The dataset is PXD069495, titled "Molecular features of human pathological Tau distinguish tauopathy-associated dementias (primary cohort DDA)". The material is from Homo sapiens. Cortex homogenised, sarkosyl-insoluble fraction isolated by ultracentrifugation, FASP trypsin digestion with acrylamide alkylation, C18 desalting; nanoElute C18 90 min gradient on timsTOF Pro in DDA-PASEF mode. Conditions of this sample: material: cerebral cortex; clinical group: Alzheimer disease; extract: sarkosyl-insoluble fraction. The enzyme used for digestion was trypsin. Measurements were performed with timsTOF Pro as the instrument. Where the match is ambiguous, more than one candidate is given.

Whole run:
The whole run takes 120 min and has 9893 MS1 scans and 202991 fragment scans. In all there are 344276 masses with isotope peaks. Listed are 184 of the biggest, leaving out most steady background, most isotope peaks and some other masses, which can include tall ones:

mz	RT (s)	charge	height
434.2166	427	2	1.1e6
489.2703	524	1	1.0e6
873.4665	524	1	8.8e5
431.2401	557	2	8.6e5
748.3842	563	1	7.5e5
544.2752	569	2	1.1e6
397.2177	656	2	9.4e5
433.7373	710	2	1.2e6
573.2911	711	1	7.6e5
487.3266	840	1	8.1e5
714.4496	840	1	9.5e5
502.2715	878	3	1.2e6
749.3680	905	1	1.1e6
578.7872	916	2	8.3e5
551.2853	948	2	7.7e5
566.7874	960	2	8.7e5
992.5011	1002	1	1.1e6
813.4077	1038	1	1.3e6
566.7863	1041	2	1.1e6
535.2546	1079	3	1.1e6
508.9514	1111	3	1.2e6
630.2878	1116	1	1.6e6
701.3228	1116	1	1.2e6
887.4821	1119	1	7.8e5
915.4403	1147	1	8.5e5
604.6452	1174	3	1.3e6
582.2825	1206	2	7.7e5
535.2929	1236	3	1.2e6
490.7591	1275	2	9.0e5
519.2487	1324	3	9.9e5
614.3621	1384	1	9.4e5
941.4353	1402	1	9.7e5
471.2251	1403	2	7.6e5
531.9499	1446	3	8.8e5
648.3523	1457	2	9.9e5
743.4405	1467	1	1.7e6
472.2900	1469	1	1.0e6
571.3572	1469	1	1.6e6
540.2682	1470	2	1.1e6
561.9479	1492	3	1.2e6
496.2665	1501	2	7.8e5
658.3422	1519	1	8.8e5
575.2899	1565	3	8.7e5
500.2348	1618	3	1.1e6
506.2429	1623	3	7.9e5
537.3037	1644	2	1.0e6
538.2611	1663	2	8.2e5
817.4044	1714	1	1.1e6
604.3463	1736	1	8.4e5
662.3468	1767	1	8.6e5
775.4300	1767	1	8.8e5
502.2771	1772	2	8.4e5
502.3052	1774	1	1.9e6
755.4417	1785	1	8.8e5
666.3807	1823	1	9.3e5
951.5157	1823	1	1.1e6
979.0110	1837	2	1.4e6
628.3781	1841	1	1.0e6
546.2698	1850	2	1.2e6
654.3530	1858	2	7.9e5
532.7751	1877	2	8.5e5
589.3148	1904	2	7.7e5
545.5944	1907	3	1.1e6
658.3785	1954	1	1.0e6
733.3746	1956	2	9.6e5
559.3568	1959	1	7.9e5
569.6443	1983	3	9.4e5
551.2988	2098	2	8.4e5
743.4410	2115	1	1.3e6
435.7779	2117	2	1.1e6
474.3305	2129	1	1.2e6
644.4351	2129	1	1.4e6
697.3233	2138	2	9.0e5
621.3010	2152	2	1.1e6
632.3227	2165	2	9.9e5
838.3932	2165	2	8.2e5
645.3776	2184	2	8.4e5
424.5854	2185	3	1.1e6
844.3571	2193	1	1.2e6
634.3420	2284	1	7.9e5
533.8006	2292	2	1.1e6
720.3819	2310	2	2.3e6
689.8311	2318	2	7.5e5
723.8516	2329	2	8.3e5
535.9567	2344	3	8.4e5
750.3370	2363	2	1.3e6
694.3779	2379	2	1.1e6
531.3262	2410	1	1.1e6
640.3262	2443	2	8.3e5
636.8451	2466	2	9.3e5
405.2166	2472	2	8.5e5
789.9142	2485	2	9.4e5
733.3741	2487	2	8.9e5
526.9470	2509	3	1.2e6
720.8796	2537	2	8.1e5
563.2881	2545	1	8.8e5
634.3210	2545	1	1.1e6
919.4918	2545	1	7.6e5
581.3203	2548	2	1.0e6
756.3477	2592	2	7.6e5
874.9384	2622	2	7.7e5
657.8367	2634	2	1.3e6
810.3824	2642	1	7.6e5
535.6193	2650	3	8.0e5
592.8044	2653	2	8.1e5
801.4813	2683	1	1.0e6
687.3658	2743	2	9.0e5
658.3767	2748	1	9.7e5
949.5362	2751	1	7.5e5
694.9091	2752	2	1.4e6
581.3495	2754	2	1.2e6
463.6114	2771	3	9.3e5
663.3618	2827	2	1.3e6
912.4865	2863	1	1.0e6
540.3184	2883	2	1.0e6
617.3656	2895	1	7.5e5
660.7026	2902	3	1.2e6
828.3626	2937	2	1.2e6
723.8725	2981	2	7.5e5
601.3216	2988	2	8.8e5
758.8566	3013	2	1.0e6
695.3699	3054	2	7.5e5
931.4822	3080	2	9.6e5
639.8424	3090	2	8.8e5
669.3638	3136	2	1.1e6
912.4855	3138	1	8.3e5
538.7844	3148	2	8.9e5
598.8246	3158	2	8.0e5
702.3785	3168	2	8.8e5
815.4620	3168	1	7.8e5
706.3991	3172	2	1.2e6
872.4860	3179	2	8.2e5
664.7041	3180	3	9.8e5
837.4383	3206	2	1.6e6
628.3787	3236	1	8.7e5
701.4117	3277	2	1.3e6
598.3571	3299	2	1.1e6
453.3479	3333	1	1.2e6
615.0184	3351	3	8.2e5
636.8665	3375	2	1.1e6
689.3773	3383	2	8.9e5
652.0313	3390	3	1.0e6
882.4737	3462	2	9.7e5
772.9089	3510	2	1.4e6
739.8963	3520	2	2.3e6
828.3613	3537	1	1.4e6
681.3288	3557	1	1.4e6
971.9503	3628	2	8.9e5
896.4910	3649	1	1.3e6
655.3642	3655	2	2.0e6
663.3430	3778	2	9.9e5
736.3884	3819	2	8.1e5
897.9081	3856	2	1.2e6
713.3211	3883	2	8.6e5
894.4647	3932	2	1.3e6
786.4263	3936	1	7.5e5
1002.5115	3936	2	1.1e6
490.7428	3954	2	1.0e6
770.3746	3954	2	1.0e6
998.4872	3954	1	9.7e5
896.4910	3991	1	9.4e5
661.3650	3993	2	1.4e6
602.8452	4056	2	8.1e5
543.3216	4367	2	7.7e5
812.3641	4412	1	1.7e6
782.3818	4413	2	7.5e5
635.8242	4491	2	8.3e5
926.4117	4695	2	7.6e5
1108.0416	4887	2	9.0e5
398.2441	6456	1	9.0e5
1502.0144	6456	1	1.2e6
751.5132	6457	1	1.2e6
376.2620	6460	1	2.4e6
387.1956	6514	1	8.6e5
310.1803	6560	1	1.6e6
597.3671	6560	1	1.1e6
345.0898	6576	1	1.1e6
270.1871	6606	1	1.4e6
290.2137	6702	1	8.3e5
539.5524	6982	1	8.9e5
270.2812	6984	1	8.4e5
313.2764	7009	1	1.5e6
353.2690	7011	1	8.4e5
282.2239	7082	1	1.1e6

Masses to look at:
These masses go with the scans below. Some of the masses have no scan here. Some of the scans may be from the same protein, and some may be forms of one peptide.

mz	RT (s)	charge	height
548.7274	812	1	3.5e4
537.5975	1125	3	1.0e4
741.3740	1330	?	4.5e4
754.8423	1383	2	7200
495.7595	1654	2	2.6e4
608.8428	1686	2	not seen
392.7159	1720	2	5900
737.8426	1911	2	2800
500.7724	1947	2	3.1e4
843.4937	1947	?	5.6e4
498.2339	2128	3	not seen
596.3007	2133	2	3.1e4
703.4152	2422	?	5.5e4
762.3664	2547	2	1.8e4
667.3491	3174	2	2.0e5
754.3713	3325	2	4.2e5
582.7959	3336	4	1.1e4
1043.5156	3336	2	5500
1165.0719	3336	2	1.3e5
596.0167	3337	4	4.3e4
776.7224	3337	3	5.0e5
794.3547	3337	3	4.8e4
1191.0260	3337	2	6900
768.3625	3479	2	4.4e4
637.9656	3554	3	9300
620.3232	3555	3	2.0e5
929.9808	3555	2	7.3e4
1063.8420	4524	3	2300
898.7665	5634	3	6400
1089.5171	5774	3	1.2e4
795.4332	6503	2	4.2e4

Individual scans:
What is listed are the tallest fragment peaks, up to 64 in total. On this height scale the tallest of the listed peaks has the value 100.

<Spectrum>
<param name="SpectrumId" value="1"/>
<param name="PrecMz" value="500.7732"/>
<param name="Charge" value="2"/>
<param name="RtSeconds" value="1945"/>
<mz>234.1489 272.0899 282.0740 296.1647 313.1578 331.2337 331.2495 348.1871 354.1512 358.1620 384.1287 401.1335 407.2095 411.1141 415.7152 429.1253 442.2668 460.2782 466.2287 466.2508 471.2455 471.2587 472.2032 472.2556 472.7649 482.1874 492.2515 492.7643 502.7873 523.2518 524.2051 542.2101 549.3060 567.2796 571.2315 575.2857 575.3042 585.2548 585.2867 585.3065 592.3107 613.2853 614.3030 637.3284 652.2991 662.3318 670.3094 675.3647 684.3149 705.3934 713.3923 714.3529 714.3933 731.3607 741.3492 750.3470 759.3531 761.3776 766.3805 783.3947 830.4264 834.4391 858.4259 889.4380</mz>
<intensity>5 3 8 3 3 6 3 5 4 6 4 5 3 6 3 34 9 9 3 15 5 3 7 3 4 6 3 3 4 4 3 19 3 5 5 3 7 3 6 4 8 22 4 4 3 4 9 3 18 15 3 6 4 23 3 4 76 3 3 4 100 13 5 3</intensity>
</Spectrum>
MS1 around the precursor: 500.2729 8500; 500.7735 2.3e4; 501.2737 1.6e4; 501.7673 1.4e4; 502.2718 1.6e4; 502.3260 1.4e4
Likeliest peptide: GLVS[Dehydrated]SDELAK (strong, 85%); none of these (very weak, 15%)
Source protein: Spectrin alpha chain, non-erythrocytic 1 (SPTAN1, Q13813)
Ion assignments: 272.0899 internal S[Dehydrated]SD, 331.2337 y3, 358.1620 internal DEL, 401.1335 internal S[Dehydrated]SDE, 407.2095 y8-NH3²⁺, 415.7152 y8²⁺, 442.2668 y4-H2O, 460.2782 y4, 472.2556 y9²⁺, 492.2515 precursor-NH3²⁺, 523.2518 b6-H2O, 575.3042 y5, 652.2991 b7-H2O, 662.3318 y6, 670.3094 b7, 731.3607 y7, 783.3947 b8, 830.4264 y8

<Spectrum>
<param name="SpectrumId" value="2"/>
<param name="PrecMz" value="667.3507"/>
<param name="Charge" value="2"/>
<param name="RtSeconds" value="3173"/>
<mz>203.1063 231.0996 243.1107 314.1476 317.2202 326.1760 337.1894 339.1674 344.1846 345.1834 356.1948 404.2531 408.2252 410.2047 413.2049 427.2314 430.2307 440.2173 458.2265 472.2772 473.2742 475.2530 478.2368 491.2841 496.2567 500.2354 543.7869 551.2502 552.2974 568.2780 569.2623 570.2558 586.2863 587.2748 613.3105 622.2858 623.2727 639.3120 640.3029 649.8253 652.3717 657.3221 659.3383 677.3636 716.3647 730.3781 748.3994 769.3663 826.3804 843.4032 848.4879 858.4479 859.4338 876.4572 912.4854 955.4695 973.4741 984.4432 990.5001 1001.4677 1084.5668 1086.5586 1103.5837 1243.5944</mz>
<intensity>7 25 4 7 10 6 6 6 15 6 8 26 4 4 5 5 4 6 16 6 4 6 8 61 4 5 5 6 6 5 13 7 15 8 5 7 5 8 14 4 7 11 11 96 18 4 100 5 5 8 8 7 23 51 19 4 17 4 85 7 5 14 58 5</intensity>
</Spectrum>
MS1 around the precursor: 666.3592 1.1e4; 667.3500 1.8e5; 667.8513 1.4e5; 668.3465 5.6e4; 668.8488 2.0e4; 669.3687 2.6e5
Likeliest peptide: TELNQAWSSLGK (very strong, 99%)
Source protein: Spectrin alpha chain, non-erythrocytic 1 (SPTAN1, Q13813)
Ion assignments: 203.1063 a2, 231.0996 b2, 243.1107 internal NQ, 314.1476 internal NQA, 317.2202 y3, 326.1760 b3-H2O, 344.1846 b3, 356.1948 internal LNQ, 404.2531 y4, 427.2314 internal LNQA, 430.2307 a4, 440.2173 b4-H2O, 458.2265 b4, 473.2742 y5-H2O, 491.2841 y5, 543.7869 y10-NH3²⁺, 552.2974 y10²⁺, 568.2780 b5-H2O, 569.2623 b5-NH3, 586.2863 b5, 639.3120 b6-H2O, 640.3029 b6-NH3, 657.3221 b6, 677.3636 y6, 730.3781 y7-H2O, 748.3994 y7, 826.3804 b7-NH3, 843.4032 b7, 858.4479 y8-H2O, 859.4338 y8-NH3, 876.4572 y8, 973.4741 y9-NH3, 990.5001 y9, 1086.5586 y10-NH3, 1103.5837 y10

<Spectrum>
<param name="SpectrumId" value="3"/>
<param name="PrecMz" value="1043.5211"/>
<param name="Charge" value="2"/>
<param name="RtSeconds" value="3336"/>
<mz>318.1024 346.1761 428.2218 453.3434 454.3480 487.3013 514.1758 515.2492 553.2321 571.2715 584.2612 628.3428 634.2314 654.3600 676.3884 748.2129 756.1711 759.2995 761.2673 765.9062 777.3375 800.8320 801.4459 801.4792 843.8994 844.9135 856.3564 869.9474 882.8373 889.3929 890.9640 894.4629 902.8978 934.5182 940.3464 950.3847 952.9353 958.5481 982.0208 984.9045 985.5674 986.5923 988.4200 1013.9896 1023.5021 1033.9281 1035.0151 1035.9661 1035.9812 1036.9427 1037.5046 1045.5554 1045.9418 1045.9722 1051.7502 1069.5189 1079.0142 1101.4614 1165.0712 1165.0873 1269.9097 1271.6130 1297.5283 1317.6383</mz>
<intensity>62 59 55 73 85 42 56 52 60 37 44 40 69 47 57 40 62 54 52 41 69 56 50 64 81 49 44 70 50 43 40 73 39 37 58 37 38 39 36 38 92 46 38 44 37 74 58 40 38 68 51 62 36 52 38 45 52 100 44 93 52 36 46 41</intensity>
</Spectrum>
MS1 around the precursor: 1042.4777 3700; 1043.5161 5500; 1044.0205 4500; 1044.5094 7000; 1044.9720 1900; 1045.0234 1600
Likeliest peptide: ALNTDNYGHDLASVQALQR (very weak, 25%); none of these (moderate, 75%)
Source protein: Spectrin alpha chain, non-erythrocytic 1 (SPTAN1, Q13813), if the peptide is right
Ion assignments: 487.3013 y4, 515.2492 b5, 801.4459 y7, 843.8994 y15²⁺, 985.5674 y9, 1035.0151 precursor-NH3²⁺, 1101.4614 b10

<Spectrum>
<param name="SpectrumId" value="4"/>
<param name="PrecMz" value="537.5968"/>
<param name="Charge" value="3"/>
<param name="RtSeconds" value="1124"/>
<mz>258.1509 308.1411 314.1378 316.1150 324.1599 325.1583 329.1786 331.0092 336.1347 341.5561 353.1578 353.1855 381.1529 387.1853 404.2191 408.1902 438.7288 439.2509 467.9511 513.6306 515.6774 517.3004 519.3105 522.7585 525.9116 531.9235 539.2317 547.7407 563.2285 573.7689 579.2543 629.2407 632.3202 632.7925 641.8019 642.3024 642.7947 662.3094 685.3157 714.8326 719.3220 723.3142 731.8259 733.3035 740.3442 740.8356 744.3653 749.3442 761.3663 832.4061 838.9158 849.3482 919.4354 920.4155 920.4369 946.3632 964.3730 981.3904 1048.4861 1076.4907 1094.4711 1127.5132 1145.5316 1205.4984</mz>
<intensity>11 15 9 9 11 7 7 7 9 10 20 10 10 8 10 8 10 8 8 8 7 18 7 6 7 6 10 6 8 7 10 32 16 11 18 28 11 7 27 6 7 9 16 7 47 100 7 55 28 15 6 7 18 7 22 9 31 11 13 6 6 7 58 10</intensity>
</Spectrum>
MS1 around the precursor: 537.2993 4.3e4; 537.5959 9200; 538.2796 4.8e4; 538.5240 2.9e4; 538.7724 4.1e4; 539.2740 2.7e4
Likeliest peptide: IQSHPESAEDLQEK (very strong, 99%)
Source protein: Spectrin alpha chain, non-erythrocytic 1 (SPTAN1, Q13813)
Ion assignments: 316.1150 internal AED, 329.1786 b3, 353.1578 internal QSH, 387.1853 y3-NH3, 404.2191 y3, 408.1902 y7-NH3²⁺, 517.3004 y4, 531.9235 precursor-NH3³⁺, 539.2317 b10-NH3²⁺, 547.7407 b10²⁺, 629.2407 internal PESAED, 632.3202 y5, 632.7925 y11-H2O²⁺, 641.8019 y11²⁺, 642.3024 y11²⁺ isotope, 685.3157 y12²⁺, 740.3442 y13-H2O²⁺, 740.8356 y13-NH3²⁺, 749.3442 y13²⁺, 761.3663 y6, 832.4061 y7, 919.4354 y8, 1048.4861 y9, 1094.4711 b10, 1127.5132 y10-H2O, 1145.5316 y10

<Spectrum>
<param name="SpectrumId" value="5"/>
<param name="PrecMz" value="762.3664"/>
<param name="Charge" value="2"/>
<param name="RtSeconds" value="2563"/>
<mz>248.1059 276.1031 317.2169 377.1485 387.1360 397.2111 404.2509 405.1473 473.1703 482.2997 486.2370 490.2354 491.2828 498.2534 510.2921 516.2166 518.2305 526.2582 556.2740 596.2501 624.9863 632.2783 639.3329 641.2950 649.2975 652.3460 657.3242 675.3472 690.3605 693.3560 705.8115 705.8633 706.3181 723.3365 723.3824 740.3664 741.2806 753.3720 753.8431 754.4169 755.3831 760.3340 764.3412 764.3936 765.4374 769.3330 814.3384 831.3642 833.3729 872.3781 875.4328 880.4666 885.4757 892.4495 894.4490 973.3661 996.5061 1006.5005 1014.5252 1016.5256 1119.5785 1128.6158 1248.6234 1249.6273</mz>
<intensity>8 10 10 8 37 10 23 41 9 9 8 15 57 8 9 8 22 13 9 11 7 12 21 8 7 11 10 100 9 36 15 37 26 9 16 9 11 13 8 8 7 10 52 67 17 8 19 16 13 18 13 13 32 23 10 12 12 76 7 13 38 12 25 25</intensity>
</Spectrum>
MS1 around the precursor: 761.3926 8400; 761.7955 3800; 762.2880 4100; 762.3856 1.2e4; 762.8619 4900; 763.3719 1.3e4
Against scan 2, the neutral mass is about 190.03 Da heavier. The peaks in common include scan 2's y3, y4 and y5.
Likeliest peptide: C[Propionamide]TELNQAW[Oxidation]SSLGK (strong, 90%)
Source protein: Spectrin alpha chain, non-erythrocytic 1 (SPTAN1, Q13813)
Ion assignments: 248.1059 a2, 276.1031 b2, 317.2169 y3, 377.1485 a3, 387.1360 b3-H2O, 404.2509 y4, 405.1473 b3, 490.2354 a4, 491.2828 y5, 518.2305 b4, 632.2783 b5, 675.3472 y12²⁺, 693.3560 y6, 753.8431 precursor-NH3²⁺, 760.3340 b6, 764.3936 y7, 814.3384 b7-NH3, 831.3642 b7, 875.4328 y8-NH3, 892.4495 y8, 1006.5005 y9, 1119.5785 y10, 1248.6234 y11, 1249.6273 y11 isotope

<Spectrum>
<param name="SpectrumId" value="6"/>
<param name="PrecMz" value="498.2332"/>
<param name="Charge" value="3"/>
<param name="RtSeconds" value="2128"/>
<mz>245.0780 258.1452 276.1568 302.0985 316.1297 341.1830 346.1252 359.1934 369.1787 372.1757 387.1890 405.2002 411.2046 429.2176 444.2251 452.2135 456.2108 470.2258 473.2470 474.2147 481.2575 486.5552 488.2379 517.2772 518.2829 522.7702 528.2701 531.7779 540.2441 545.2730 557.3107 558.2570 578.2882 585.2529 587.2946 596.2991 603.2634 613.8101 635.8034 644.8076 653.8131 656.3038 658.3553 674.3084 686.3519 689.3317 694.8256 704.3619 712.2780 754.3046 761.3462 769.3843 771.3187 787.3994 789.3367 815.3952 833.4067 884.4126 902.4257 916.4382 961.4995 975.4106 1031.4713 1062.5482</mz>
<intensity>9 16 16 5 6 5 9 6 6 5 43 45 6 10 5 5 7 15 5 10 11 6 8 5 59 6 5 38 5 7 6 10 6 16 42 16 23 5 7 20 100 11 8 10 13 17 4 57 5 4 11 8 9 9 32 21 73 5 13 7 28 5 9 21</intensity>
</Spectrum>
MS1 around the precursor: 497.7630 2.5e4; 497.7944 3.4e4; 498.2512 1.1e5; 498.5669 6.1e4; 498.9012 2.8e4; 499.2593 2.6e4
Likeliest peptide: DADETKEWIEEK (very strong, 99%)
Source protein: Spectrin alpha chain, non-erythrocytic 1 (SPTAN1, Q13813)
Ion assignments: 245.0780 internal DE, 258.1452 y2-H2O, 276.1568 y2, 302.0985 b3, 316.1297 internal EW, 341.1830 internal ETK-H2O, 346.1252 internal DET, 359.1934 internal ETK, 372.1757 internal IEE, 387.1890 y3-H2O, 405.2002 y3, 411.2046 internal EWI-H2O, 429.2176 internal EWI, 444.2251 internal KEW, 481.2575 y7²⁺, 488.2379 internal ETKE, 518.2829 y4, 522.7702 y8-H2O²⁺, 531.7779 y8²⁺, 545.2730 internal TKEW, 557.3107 internal KEWI, 558.2570 internal EWIE, 587.2946 y9-H2O²⁺, 596.2991 y9²⁺, 644.8076 y10-H2O²⁺, 653.8131 y10²⁺, 686.3519 y5-H2O, 689.3317 y11²⁺, 704.3619 y5, 771.3187 b7-H2O, 815.3952 y6-H2O, 833.4067 y6, 961.4995 y7, 975.4106 b8, 1062.5482 y8

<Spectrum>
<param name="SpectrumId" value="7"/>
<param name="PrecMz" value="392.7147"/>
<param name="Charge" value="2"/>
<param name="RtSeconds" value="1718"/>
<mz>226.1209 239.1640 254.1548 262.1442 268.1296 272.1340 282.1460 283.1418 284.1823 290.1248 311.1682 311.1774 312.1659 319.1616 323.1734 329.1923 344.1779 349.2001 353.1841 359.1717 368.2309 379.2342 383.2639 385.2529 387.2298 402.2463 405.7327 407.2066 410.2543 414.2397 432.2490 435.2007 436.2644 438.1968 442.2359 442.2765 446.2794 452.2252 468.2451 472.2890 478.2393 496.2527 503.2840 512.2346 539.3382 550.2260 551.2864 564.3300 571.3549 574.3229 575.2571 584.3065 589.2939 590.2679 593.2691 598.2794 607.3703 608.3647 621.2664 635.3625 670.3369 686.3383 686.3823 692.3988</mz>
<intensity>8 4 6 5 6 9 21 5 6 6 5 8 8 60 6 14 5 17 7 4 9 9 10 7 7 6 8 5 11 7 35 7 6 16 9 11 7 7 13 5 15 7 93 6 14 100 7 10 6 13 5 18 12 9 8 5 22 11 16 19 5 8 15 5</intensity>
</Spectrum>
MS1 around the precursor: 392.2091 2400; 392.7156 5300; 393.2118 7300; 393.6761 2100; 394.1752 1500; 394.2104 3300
Likeliest peptide: D[Dehydrated]LAALGDK (strong, 90%)
Source protein: Spectrin alpha chain, non-erythrocytic 1 (SPTAN1, Q13813)
Ion assignments: 254.1548 a3, 262.1442 y2, 282.1460 b3, 319.1616 y3, 353.1841 b4, 414.2397 y4-H2O, 432.2490 y4, 503.2840 y5, 574.3229 y6

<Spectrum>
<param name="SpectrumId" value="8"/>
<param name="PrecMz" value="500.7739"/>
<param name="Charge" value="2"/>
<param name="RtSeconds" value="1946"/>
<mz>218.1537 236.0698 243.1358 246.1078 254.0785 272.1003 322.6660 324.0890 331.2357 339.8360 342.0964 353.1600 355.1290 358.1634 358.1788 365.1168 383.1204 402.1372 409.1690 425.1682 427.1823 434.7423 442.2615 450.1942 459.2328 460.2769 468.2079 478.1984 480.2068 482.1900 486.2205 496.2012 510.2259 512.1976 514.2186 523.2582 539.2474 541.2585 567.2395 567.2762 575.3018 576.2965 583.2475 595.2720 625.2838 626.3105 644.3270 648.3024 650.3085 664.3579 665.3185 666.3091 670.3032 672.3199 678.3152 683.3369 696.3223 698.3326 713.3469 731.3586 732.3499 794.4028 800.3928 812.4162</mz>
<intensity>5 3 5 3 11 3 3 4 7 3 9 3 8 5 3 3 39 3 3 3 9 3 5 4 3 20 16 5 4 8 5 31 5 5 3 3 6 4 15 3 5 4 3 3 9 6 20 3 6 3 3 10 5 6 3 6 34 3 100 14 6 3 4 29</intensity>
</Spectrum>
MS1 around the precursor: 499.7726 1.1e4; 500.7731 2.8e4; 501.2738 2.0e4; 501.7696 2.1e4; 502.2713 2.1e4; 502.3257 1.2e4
The same precursor as scan 1 and at about the same time. A modification may sit on another residue here, which would move the fragments between the two sites. The peaks in common include scan 1's b7, y3, y4, y5 and y7.
Likeliest peptide: GLVSS[Dehydrated]DELAK (strong, 85%); none of these (very weak, 15%)
Source protein: Spectrin alpha chain, non-erythrocytic 1 (SPTAN1, Q13813)
Ion assignments: 218.1537 y2, 322.6660 y6²⁺, 331.2357 y3, 358.1634 internal DEL, 427.1823 internal S[Dehydrated]DEL, 442.2615 y4-H2O, 460.2769 y4, 523.2582 b6-H2O, 541.2585 b6, 575.3018 y5, 626.3105 y6-H2O, 644.3270 y6, 670.3032 b7, 713.3469 y7-H2O, 731.3586 y7, 812.4162 y8-H2O

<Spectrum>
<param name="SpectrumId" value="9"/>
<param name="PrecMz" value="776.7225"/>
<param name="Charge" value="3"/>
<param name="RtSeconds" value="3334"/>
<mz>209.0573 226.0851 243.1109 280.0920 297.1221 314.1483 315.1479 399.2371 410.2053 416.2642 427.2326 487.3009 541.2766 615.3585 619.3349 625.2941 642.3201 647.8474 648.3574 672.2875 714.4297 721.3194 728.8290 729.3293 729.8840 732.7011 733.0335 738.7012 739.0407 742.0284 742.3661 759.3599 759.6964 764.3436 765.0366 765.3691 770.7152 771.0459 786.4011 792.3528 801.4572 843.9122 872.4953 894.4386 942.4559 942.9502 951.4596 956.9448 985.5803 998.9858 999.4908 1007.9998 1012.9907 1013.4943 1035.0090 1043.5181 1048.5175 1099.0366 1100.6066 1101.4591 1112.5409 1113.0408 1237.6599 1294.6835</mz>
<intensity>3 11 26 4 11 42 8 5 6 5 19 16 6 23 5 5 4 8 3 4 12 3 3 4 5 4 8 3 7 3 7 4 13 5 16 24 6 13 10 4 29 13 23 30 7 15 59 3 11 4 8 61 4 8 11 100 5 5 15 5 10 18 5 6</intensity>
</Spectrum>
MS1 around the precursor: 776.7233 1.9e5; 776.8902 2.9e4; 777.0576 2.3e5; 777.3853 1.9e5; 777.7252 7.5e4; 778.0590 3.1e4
Likeliest peptide: NQALNTDNYGHDLASVQALQR (very strong, 99%)
Source protein: Spectrin alpha chain, non-erythrocytic 1 (SPTAN1, Q13813)
Ion assignments: 226.0851 b2-NH3, 243.1109 b2, 297.1221 b3-NH3, 314.1483 b3, 399.2371 y3-NH3, 410.2053 b4-NH3, 416.2642 y3, 427.2326 b4, 487.3009 y4, 541.2766 b5, 615.3585 y5, 619.3349 y11²⁺, 625.2941 b6-NH3, 642.3201 b6, 647.8474 y12²⁺, 672.2875 b12²⁺, 714.4297 y6, 728.8290 b13²⁺, 729.3293 b13²⁺ isotope, 738.7012 y20³⁺, 739.0407 y20³⁺ isotope, 764.3436 b14²⁺, 770.7152 precursor-H2O³⁺, 771.0459 precursor-NH3³⁺, 786.4011 y14²⁺, 801.4572 y7, 843.9122 y15²⁺, 872.4953 y8, 894.4386 y16²⁺, 942.4559 y17-H2O²⁺, 942.9502 y17-NH3²⁺, 951.4596 y17²⁺, 956.9448 b18²⁺, 985.5803 y9, 998.9858 y18-H2O²⁺, 999.4908 y18-NH3²⁺, 1007.9998 y18²⁺, 1013.4943 b19²⁺, 1035.0090 y19-NH3²⁺, 1043.5181 y19²⁺, 1099.0366 y20-NH3²⁺, 1100.6066 y10, 1237.6599 y11, 1294.6835 y12

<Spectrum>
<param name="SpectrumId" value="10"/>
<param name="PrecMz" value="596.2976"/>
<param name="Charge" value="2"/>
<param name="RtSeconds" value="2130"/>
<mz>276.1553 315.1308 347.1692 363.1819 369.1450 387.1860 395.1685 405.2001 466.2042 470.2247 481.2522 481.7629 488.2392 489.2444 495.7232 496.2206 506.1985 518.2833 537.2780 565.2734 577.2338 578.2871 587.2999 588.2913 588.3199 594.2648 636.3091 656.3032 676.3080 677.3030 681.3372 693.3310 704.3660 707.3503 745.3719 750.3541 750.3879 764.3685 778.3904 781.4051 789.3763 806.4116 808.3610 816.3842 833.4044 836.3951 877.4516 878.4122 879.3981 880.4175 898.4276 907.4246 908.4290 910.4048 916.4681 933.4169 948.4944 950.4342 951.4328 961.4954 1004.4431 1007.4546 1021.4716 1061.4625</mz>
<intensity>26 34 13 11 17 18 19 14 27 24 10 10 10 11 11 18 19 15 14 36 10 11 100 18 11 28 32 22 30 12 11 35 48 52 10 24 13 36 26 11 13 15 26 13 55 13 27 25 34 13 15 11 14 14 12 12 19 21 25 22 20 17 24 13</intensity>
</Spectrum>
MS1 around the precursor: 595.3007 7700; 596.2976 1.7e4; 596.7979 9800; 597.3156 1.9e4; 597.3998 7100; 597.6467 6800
Against scan 6, the neutral mass is about 301.10 Da lighter. Recurring here: that scan's y2, y3, y4, y5, y6, y7 and y7²⁺.
Likeliest peptide: ETKEWIEEK (very strong, 99%)
Source protein: Spectrin alpha chain, non-erythrocytic 1 (SPTAN1, Q13813)
Ion assignments: 276.1553 y2, 387.1860 y3-H2O, 405.2001 y3, 470.2247 b4-H2O, 481.2522 y7²⁺, 488.2392 b4, 518.2833 y4, 587.2999 precursor-H2O²⁺, 656.3032 b5-H2O, 704.3660 y5, 816.3842 y6-NH3, 833.4044 y6, 898.4276 b7-H2O, 961.4954 y7

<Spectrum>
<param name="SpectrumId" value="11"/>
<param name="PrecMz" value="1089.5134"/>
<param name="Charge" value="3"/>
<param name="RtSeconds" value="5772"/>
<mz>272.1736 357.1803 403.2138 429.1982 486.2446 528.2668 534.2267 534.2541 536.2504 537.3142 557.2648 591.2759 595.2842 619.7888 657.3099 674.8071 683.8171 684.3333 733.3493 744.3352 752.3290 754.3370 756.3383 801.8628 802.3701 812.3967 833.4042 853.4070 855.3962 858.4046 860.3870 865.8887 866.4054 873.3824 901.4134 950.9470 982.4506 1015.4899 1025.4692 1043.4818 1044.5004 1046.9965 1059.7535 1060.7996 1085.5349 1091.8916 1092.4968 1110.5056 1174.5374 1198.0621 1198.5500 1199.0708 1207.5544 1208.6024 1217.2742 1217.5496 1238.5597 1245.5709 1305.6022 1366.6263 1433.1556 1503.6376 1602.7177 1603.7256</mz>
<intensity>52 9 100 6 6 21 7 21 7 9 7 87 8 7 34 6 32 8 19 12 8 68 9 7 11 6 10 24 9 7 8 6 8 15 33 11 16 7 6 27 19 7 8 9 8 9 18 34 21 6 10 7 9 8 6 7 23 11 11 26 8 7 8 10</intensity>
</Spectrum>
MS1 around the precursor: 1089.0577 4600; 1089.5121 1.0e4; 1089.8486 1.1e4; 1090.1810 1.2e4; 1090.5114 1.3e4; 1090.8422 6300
Likeliest peptide: VAEDLESEGLMAEEVQAVQQQEVYGMMPR (very strong, 99%)
Source protein: Spectrin alpha chain, non-erythrocytic 1 (SPTAN1, Q13813)
Ion assignments: 272.1736 y2, 357.1803 internal EVQ, 403.2138 y3, 429.1982 internal AEDL, 528.2668 b5, 534.2541 y4, 591.2759 y5, 619.7888 y10²⁺, 657.3099 b6, 674.8071 y11-H2O²⁺, 683.8171 y11²⁺, 733.3493 y12²⁺, 744.3352 b7, 754.3370 y6, 853.4070 y7, 873.3824 b8, 982.4506 y8, 1015.4899 a10, 1025.4692 b10-H2O, 1043.4818 b10, 1046.9965 y18²⁺, 1092.4968 y9-H2O, 1110.5056 y9, 1174.5374 b11, 1238.5597 y10, 1245.5709 b12, 1305.6022 y23²⁺, 1366.6263 y11, 1503.6376 b14, 1602.7177 b15, 1603.7256 b15 isotope

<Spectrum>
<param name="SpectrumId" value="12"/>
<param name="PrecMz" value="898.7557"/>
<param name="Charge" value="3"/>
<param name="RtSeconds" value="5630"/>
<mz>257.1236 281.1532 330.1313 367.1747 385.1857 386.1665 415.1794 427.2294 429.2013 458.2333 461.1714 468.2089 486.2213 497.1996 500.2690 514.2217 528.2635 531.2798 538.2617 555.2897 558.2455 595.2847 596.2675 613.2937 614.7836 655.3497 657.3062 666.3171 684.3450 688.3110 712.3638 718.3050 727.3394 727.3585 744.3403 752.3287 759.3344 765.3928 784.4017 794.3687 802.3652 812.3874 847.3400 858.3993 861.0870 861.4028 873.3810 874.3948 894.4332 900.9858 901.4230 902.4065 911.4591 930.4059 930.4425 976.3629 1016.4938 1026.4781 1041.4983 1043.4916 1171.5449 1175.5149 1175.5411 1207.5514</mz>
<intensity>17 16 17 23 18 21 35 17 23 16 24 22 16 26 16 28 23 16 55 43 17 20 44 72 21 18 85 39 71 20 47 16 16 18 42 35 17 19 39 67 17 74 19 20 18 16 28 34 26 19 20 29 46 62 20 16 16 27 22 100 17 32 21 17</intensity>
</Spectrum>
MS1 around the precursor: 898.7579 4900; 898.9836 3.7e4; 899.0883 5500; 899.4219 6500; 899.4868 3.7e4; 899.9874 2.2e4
Compared with scan 11, the neutral mass is about 572.27 Da lighter. Shared peaks include scan 11's b5, b6, b7, b8 and b10. Shifted by that mass: that scan's y11 to 794.3687 (y6 here).
Likeliest peptide: VAEDLESEGLMAEEVQAVQQQEVY (strong, 90%)
Source protein: Spectrin alpha chain, non-erythrocytic 1 (SPTAN1, Q13813)
Ion assignments: 281.1532 y2, 330.1313 internal AEE, 385.1857 internal QQQ, 386.1665 internal QQE, 415.1794 b4, 427.2294 internal QAVQ, 429.2013 internal AEDL, 461.1714 internal MAEE, 486.2213 internal EEVQ, 500.2690 a5, 514.2217 internal QQQE, 528.2635 b5, 657.3062 b6, 666.3171 y5, 744.3403 b7, 794.3687 y6, 873.3810 b8, 902.4065 a9, 930.4059 b9, 1043.4916 b10

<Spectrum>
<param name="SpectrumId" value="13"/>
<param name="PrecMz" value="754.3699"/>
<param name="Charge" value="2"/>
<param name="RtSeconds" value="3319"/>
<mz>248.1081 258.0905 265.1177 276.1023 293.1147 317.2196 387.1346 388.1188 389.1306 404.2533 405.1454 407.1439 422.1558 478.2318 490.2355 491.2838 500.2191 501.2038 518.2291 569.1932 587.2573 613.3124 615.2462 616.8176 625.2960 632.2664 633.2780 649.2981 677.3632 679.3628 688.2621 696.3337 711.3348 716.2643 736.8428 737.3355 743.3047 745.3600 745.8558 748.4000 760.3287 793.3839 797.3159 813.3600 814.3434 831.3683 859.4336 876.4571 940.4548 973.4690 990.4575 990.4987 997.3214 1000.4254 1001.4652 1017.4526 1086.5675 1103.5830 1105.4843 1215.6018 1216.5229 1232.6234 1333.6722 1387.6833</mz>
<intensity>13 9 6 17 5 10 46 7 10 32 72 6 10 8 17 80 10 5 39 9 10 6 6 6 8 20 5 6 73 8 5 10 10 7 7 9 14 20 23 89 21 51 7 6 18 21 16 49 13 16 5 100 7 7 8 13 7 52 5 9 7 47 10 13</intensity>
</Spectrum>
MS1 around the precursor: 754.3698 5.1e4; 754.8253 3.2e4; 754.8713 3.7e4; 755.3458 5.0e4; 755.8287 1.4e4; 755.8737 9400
Relative to scan 5, the neutral mass is about 15.99 Da lighter. The peaks in common include that scan's b3, b4, b5, b6, b7, y3, y4 and y5. Moved by the same mass: scan 5's y6 to 677.3632, y7 to 748.4000, y8 to 876.4571, y9 to 990.4987, y10 to 1103.5830.
Likeliest peptide: C[Propionamide]TELNQAWSSLGK (very strong, 99%)
Source protein: Spectrin alpha chain, non-erythrocytic 1 (SPTAN1, Q13813)
Ion assignments: 248.1081 a2, 258.0905 b2-H2O, 276.1023 b2, 317.2196 y3, 387.1346 b3-H2O, 404.2533 y4, 405.1454 b3, 490.2355 a4, 491.2838 y5, 500.2191 b4-H2O, 518.2291 b4, 615.2462 b5-NH3, 616.8176 y11²⁺, 632.2664 b5, 677.3632 y6, 743.3047 b6-NH3, 745.3600 precursor-H2O²⁺, 745.8558 precursor-NH3²⁺, 748.4000 y7, 760.3287 b6, 813.3600 b7-H2O, 814.3434 b7-NH3, 831.3683 b7, 859.4336 y8-NH3, 876.4571 y8, 973.4690 y9-NH3, 990.4987 y9, 1000.4254 b8-NH3, 1017.4526 b8, 1086.5675 y10-NH3, 1103.5830 y10, 1215.6018 y11-NH3, 1232.6234 y11, 1333.6722 y12
Probable co-eluting peptide: YEEM[Oxidation]FPAFTDSR, charge 2, m/z 754.83; its peaks: 293.1147 b2, 422.1558 b3, 569.1932 b4, 625.2960 y5, 696.3337 y6, 716.2643 b5, 793.3839 y7, 940.4548 y8

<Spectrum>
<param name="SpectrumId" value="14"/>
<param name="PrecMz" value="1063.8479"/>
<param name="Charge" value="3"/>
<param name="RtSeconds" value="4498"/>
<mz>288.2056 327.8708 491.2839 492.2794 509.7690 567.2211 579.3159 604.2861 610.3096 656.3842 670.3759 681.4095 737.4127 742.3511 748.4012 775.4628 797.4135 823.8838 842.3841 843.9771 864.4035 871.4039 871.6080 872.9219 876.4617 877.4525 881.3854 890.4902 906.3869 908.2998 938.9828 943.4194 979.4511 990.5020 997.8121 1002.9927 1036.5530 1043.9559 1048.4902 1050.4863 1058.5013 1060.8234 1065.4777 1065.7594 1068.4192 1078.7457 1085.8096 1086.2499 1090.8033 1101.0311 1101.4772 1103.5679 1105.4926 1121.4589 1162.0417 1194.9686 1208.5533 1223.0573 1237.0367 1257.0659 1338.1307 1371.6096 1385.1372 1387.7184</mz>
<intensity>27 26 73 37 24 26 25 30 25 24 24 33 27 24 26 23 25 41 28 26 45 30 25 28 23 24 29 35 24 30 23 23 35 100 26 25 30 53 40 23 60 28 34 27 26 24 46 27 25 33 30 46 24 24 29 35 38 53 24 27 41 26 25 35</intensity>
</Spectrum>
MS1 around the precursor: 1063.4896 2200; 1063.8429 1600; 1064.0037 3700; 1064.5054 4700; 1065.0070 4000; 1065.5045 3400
Likeliest peptide: LIQSHPESAEDLQEKC[Trioxidation]TELNQAWSSLGK (very weak, 35%); none of these (moderate, 65%)
Source protein: Spectrin alpha chain, non-erythrocytic 1 (SPTAN1, Q13813), if the peptide is right
Ion assignments: 491.2839 y5, 579.3159 b5, 604.2861 b11²⁺, 748.4012 y7, 871.4039 y15²⁺, 876.4617 y8, 979.4511 b17²⁺, 990.5020 y9, 1043.9559 b18²⁺, 1103.5679 y10, 1105.4926 y19-NH3²⁺, 1257.0659 b22²⁺, 1385.1372 b24-NH3²⁺

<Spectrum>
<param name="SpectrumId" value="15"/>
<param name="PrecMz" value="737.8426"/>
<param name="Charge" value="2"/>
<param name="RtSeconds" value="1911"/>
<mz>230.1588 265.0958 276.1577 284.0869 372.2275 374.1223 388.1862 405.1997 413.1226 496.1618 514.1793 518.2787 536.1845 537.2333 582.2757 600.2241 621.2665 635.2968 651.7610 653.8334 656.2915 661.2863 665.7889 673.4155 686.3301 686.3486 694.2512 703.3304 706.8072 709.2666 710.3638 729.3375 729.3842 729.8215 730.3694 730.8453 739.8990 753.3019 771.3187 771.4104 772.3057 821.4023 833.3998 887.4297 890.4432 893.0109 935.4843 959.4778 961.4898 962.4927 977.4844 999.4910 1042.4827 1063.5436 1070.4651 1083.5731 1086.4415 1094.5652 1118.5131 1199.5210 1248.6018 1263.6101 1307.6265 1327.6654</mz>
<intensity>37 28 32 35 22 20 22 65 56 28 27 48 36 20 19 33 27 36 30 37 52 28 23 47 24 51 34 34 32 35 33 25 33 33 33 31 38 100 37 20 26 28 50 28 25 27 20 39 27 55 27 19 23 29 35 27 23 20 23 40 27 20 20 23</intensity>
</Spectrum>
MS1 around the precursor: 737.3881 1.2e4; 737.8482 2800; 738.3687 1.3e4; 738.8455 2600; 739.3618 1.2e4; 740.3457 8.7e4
Likeliest peptide: D[Dehydrated]ADETKEWIEEK (weak, 45%); DAD[Dehydrated]ETKEWIEEK (weak, 40%); none of these (very weak, 15%)
The peaks do not settle the modification site.
Source protein: Spectrin alpha chain, non-erythrocytic 1 (SPTAN1, Q13813)
Ion assignments (first sequence): 276.1577 y2, 284.0869 b3, 405.1997 y3, 413.1226 b4, 496.1618 b5-H2O, 514.1793 b5, 518.2787 y4, 686.3486 y5-H2O, 729.3375 precursor-NH3²⁺, 753.3019 b7-H2O, 771.3187 b7, 833.3998 y6, 961.4898 y7, 1042.4827 a9, 1070.4651 b9, 1199.5210 b10

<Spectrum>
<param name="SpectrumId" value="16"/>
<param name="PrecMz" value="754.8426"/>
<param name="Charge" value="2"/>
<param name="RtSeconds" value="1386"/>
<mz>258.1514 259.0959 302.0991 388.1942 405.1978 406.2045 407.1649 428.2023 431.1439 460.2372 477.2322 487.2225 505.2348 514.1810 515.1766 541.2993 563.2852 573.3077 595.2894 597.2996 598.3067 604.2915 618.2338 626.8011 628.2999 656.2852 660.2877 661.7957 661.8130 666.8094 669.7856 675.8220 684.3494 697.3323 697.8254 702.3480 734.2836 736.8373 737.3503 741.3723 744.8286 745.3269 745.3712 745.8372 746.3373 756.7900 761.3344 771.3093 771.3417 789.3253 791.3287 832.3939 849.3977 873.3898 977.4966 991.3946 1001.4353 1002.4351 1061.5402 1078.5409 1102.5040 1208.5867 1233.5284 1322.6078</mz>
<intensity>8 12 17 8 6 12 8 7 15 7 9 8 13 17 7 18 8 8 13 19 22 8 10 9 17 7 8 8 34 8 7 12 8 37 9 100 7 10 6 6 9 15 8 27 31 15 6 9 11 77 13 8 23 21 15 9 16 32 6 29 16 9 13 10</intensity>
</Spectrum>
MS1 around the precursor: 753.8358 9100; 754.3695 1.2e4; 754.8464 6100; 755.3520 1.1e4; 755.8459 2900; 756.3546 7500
Against scan 6, the neutral mass is about 15.99 Da heavier. Shared peaks include scan 6's b3 and y3. Shifted by that mass, divided by the ion's charge: that scan's b8 to 991.3946, y6 to 849.3977, y7 to 977.4966, y8 to 1078.5409, y9²⁺ to 604.2915.
Likeliest peptide: DADETKEW[Oxidation]IEEK (strong, 90%)
Source protein: Spectrin alpha chain, non-erythrocytic 1 (SPTAN1, Q13813)
Ion assignments: 302.0991 b3, 405.1978 y3, 431.1439 b4, 514.1810 b5-H2O, 573.3077 internal KEW[Oxidation]I, 595.2894 y9-H2O²⁺, 604.2915 y9²⁺, 660.2877 b6, 661.8130 y10²⁺, 697.3323 y11²⁺, 702.3480 y5-H2O, 745.8372 precursor-H2O²⁺, 746.3373 precursor-NH3²⁺, 761.3344 a7, 771.3093 b7-H2O, 789.3253 b7, 849.3977 y6, 977.4966 y7, 991.3946 b8, 1078.5409 y8, 1233.5284 b10, 1322.6078 y10

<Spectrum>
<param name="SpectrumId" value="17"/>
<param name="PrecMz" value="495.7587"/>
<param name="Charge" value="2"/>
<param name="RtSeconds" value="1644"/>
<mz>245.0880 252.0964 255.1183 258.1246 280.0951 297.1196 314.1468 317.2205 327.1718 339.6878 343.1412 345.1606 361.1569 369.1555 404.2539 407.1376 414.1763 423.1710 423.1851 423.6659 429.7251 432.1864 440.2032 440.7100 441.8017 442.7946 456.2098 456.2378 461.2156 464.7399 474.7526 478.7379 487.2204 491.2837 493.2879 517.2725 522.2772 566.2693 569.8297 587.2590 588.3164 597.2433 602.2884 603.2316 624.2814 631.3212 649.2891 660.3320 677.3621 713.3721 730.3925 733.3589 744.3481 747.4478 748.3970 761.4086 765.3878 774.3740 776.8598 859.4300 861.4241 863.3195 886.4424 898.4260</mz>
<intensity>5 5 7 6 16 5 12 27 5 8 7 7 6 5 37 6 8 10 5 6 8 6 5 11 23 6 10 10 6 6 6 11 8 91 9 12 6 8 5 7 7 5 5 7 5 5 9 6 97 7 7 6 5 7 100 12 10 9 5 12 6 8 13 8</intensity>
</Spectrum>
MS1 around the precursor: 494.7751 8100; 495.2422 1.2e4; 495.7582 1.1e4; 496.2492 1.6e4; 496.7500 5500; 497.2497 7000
Against scan 2, this peptide measures about 343.18 Da lighter. The peaks in common include scan 2's y3, y4, y5, y6 and y7. Shifted by that mass: that scan's b6 to 314.1468 (b3 here).
Likeliest peptide: NQAWSSLGK (very strong, 99%)
Source protein: Spectrin alpha chain, non-erythrocytic 1 (SPTAN1, Q13813)
Ion assignments: 258.1246 internal AW, 297.1196 b3-NH3, 314.1468 b3, 317.2205 y3, 404.2539 y4, 429.7251 y8-H2O²⁺, 432.1864 internal AWSS, 491.2837 y5, 587.2590 b5, 660.3320 y6-NH3, 677.3621 y6, 730.3925 y7-H2O, 748.3970 y7, 859.4300 y8-NH3

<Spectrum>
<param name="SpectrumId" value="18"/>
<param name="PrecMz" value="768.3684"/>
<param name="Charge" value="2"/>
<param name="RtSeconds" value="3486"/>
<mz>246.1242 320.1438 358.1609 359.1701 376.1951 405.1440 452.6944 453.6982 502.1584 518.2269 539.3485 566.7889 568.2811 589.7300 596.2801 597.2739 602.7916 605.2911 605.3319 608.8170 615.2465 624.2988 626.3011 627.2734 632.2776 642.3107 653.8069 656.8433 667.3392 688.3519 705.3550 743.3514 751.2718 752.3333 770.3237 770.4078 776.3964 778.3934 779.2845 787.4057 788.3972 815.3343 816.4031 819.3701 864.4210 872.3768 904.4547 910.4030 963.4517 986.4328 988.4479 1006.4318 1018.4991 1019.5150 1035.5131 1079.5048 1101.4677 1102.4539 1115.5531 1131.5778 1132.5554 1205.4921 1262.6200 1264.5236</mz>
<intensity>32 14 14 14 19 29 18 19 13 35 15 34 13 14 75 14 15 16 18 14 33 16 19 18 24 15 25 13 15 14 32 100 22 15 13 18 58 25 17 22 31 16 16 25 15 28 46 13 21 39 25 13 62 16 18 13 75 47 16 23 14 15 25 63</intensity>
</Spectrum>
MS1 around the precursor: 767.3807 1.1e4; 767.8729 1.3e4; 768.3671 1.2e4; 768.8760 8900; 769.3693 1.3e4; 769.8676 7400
Likeliest peptide: C[Propionamide]TELNQAWS[Formyl]SLGK (very weak, 20%); C[Propionamide]TELNQAWSS[Formyl]LGK (very weak, 20%); none of these (weak, 60%)
The peaks do not settle the modification site.
Source protein: Spectrin alpha chain, non-erythrocytic 1 (SPTAN1, Q13813), if the peptide is right
Ion assignments (first sequence): 405.1440 b3, 518.2269 b4, 615.2465 b5-NH3, 632.2776 b5, 705.3550 y6, 776.3964 y7, 904.4547 y8, 1018.4991 y9, 1131.5778 y10

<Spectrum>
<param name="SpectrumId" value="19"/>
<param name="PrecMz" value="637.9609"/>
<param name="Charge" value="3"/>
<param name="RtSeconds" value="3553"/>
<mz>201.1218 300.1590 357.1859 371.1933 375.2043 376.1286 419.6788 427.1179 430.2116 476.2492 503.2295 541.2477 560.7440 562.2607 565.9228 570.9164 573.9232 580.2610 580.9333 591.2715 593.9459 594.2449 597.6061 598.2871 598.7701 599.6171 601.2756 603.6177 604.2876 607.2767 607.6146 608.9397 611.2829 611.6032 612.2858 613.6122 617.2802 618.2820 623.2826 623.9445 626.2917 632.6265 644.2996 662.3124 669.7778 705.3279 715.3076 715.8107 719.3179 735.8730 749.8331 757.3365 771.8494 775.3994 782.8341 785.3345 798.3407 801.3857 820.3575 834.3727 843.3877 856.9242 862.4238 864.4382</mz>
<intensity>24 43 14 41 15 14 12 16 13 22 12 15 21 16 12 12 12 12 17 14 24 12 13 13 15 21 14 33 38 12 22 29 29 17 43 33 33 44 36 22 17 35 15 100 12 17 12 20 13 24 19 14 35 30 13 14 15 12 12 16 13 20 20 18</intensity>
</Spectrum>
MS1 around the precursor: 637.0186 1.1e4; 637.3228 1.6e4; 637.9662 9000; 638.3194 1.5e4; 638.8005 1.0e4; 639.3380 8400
Likeliest peptide: DLAALGDKVNSLGETAER with an iron(III) ion in place of three protons (+52.911 Da) (unlocalised) (weak, 40%); none of these (weak, 60%)
Source protein: Spectrin alpha chain, non-erythrocytic 1 (SPTAN1, Q13813), if the peptide is right
Ion assignments: 201.1218 a2, 300.1590 b3, 357.1859 y3-H2O, 371.1933 b4, 375.2043 y3, 476.2492 y4, 599.6171 y17³⁺, 617.2802 b12-NH3²⁺, 644.2996 y6-H2O, 662.3124 y6, 775.3994 y7, 798.3407 y15-NH3²⁺, 862.4238 y8

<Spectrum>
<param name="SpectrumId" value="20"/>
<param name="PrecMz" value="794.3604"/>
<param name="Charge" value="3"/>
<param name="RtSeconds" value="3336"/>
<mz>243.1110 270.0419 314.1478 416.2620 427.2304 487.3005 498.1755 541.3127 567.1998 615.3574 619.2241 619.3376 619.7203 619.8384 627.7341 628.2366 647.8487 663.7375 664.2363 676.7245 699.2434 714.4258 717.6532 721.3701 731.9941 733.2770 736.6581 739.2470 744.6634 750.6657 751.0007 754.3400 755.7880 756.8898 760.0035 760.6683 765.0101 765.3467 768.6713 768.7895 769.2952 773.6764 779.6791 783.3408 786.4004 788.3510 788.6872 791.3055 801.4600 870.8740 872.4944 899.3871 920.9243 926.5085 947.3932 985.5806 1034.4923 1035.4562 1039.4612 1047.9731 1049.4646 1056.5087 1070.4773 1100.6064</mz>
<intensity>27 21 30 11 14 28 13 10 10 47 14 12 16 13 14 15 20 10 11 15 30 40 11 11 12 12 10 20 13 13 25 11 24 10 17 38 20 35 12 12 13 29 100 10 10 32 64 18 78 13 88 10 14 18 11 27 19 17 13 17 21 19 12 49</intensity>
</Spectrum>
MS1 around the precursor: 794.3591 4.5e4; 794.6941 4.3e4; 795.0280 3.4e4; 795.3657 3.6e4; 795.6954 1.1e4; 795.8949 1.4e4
Relative to scan 9, this peptide measures about 52.91 Da heavier. Shared peaks include that scan's y6, y7, y8, y9, y10, y11²⁺, y12²⁺ and y14²⁺.
Likeliest peptide: NQALNTDNYGHDLASVQALQR plus an iron(III) ion in place of three protons (+52.911 Da), site not determined (strong, 90%)
Source protein: Spectrin alpha chain, non-erythrocytic 1 (SPTAN1, Q13813)
Ion assignments: 243.1110 b2, 314.1478 b3, 416.2620 y3, 427.2304 b4, 487.3005 y4, 615.3574 y5, 619.3376 y11²⁺, 619.8384 y11²⁺ isotope, 647.8487 y12²⁺, 714.4258 y6, 786.4004 y14²⁺, 788.3510 precursor-H2O³⁺, 788.6872 precursor-H2O³⁺ isotope, 801.4600 y7, 872.4944 y8, 985.5806 y9, 1100.6064 y10

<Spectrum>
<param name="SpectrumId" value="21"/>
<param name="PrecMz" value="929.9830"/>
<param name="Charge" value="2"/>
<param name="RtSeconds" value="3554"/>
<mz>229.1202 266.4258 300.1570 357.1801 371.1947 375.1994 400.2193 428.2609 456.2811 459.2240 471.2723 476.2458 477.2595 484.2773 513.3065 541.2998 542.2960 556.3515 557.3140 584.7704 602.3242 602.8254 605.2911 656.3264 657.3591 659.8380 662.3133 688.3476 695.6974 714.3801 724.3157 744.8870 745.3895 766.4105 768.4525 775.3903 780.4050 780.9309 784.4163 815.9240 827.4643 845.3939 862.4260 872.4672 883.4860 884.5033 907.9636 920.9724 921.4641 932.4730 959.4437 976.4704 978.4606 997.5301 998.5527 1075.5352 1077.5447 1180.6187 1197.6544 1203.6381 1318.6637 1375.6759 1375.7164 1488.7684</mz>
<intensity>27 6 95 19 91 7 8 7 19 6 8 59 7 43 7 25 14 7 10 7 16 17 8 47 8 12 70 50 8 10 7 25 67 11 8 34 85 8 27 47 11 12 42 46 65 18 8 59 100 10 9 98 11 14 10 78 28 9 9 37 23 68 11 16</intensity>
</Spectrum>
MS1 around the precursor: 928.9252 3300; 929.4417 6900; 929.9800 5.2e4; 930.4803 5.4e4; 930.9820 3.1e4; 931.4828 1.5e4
Likeliest peptide: DLAALGDKVNSLGETAER (very strong, 99%)
Source protein: Spectrin alpha chain, non-erythrocytic 1 (SPTAN1, Q13813)
Ion assignments: 229.1202 b2, 300.1570 b3, 357.1801 internal ALGD, 371.1947 b4, 375.1994 y3, 400.2193 internal GDKV, 456.2811 a5, 459.2240 y4-NH3, 476.2458 y4, 484.2773 b5, 513.3065 a6, 541.2998 b6, 602.3242 y11²⁺, 602.8254 y11²⁺ isotope, 605.2911 y5, 656.3264 b7, 659.8380 y12²⁺, 662.3133 y6, 688.3476 y13²⁺, 744.8870 y14²⁺, 766.4105 b8-H2O, 775.3903 y7, 780.4050 y15²⁺, 784.4163 b8, 815.9240 y16²⁺, 845.3939 y8-NH3, 862.4260 y8, 872.4672 y17²⁺, 883.4860 b9, 920.9724 precursor-H2O²⁺, 921.4641 precursor-NH3²⁺, 959.4437 y9-NH3, 976.4704 y9, 997.5301 b10, 1075.5352 y10, 1180.6187 b12-NH3, 1197.6544 b12, 1203.6381 y11, 1318.6637 y12, 1375.6759 y13, 1488.7684 y14

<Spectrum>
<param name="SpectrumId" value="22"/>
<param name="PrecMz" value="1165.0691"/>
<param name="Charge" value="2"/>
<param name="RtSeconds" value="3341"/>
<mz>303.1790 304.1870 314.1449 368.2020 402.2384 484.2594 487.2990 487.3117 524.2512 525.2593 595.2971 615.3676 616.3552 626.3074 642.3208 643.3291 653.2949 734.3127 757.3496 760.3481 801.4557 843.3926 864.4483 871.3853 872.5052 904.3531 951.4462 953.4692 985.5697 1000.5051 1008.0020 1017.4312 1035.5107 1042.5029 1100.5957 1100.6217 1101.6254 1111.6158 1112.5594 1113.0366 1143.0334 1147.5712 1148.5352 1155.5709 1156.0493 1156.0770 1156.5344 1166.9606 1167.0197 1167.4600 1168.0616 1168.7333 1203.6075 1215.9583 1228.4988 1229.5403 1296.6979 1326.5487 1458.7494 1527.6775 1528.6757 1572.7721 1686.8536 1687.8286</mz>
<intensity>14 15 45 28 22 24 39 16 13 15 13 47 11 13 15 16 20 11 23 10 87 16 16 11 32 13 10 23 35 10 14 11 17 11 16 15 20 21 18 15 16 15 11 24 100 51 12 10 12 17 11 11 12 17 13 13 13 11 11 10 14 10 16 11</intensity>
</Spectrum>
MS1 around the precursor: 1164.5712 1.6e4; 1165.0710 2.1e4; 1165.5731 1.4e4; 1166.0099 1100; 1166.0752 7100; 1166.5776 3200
Likeliest peptide: NQALNTDNYGHDLASVQALQR via the M+1 peak (weak, 55%); none of these (weak, 45%)
Source protein: Spectrin alpha chain, non-erythrocytic 1 (SPTAN1, Q13813), if the peptide is right
Ion assignments: 303.1790 y2, 314.1449 b3, 487.2990 y4, 524.2512 b5-NH3, 525.2593 b5-NH3 isotope, 615.3676 y5, 642.3208 b6, 643.3291 b6 isotope, 757.3496 b7, 801.4557 y7, 843.3926 a8, 871.3853 b8, 872.5052 y8, 951.4462 y17²⁺, 985.5697 y9, 1008.0020 y18²⁺, 1017.4312 b9-NH3, 1100.5957 y10, 1155.5709 precursor-H2O²⁺, 1156.0493 precursor-NH3²⁺, 1156.0770 precursor-H2O²⁺ isotope, 1326.5487 b12-NH3, 1527.6775 b14, 1528.6757 b14 isotope

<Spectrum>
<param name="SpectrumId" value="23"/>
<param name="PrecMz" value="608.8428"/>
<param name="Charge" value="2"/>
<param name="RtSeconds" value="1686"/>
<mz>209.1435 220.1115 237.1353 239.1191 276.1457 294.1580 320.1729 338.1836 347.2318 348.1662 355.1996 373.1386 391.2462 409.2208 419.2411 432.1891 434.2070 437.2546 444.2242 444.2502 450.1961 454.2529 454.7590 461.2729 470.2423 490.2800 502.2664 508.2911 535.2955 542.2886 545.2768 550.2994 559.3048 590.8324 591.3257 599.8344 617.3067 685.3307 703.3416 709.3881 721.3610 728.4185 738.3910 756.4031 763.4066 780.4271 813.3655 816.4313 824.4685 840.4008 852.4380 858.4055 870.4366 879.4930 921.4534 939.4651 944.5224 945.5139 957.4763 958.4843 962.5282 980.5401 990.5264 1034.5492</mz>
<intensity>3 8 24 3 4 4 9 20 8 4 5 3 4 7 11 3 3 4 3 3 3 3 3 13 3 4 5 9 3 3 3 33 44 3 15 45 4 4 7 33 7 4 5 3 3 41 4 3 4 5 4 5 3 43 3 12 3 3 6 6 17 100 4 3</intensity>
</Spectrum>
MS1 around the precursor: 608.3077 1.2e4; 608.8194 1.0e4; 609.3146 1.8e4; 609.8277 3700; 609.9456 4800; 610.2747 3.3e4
Likeliest peptide: VHTVATFNSIK (very strong, 99%)
Source protein: Spectrin alpha chain, non-erythrocytic 1 (SPTAN1, Q13813)
Ion assignments: 209.1435 a2, 237.1353 b2, 320.1729 b3-H2O, 338.1836 b3, 347.2318 y3, 355.1996 y6²⁺, 409.2208 internal HTVA, 419.2411 b4-H2O, 434.2070 internal ATFN, 437.2546 b4, 444.2502 y4-NH3, 450.1961 internal TFNS, 461.2729 y4, 470.2423 b9-H2O²⁺, 490.2800 b5-H2O, 508.2911 b5, 550.2994 y10-H2O²⁺, 559.3048 y10²⁺, 591.3257 b6-H2O, 599.8344 precursor-H2O²⁺, 709.3881 y6, 738.3910 b7-H2O, 756.4031 b7, 763.4066 y7-NH3, 780.4271 y7, 852.4380 b8-H2O, 870.4366 b8, 879.4930 y8, 939.4651 b9-H2O, 957.4763 b9, 958.4843 b9 isotope, 962.5282 y9-H2O, 980.5401 y9

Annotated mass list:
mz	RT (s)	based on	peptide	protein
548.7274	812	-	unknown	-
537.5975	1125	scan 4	IQSHPESAEDLQEK	SPTAN1
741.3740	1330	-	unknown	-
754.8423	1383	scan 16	DADETKEW[Oxidation]IEEK	SPTAN1
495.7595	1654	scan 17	NQAWSSLGK	SPTAN1
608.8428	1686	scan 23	VHTVATFNSIK	SPTAN1
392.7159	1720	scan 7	D[Dehydrated]LAALGDK	SPTAN1
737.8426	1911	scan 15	D[Dehydrated]ADETKEWIEEK (site uncertain)	SPTAN1
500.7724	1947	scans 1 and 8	GLVS[Dehydrated]SDELAK	SPTAN1
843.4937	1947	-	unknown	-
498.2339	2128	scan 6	DADETKEWIEEK	SPTAN1
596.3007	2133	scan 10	ETKEWIEEK	SPTAN1
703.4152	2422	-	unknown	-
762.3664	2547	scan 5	C[Propionamide]TELNQAW[Oxidation]SSLGK	SPTAN1
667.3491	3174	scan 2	TELNQAWSSLGK	SPTAN1
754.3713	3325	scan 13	C[Propionamide]TELNQAWSSLGK	SPTAN1
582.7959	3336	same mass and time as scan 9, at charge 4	NQALNTDNYGHDLASVQALQR	SPTAN1
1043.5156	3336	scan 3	ALNTDNYGHDLASVQALQR (only a guess)	SPTAN1, if the peptide is right
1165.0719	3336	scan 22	NQALNTDNYGHDLASVQALQR via the M+1 peak (uncertain)	SPTAN1, if the peptide is right
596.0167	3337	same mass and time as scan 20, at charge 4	NQALNTDNYGHDLASVQALQR + an iron(III) ion in place of three protons (+52.911 Da) (site open)	SPTAN1
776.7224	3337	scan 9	NQALNTDNYGHDLASVQALQR	SPTAN1
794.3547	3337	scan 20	NQALNTDNYGHDLASVQALQR and an iron(III) ion in place of three protons (+52.911 Da), position not fixed by the fragments	SPTAN1
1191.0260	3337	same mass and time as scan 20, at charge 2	NQALNTDNYGHDLASVQALQR with an iron(III) ion in place of three protons (+52.911 Da); the site is not settled	SPTAN1
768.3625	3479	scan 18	C[Propionamide]TELNQAWS[Formyl]SLGK (only a guess)	SPTAN1, if the peptide is right
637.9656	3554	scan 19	DLAALGDKVNSLGETAER with an iron(III) ion in place of three protons (+52.911 Da); the site is not settled (only a guess)	SPTAN1, if the peptide is right
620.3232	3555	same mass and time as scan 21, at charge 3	DLAALGDKVNSLGETAER	SPTAN1
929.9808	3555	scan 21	DLAALGDKVNSLGETAER	SPTAN1
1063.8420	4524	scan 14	LIQSHPESAEDLQEKC[Trioxidation]TELNQAWSSLGK (only a guess)	SPTAN1, if the peptide is right
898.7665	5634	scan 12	VAEDLESEGLMAEEVQAVQQQEVY	SPTAN1
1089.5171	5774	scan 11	VAEDLESEGLMAEEVQAVQQQEVYGMMPR	SPTAN1
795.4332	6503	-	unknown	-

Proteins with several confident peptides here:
- Scans 1, 2, 4, 5, 6, 7, 8, 9, 10, 11, 12, 13, 15, 16, 17, 20, 21 and 23: 13 peptides of Spectrin alpha chain, non-erythrocytic 1 (SPTAN1, Q13813). These scans cover residues 1153-1181, 1199-1209, 1241-1273, 1281-1298, 1300-1326 and 1360-1369 of its 2472 residues. Scans 3, 14, 18, 19 and 22 may belong here too.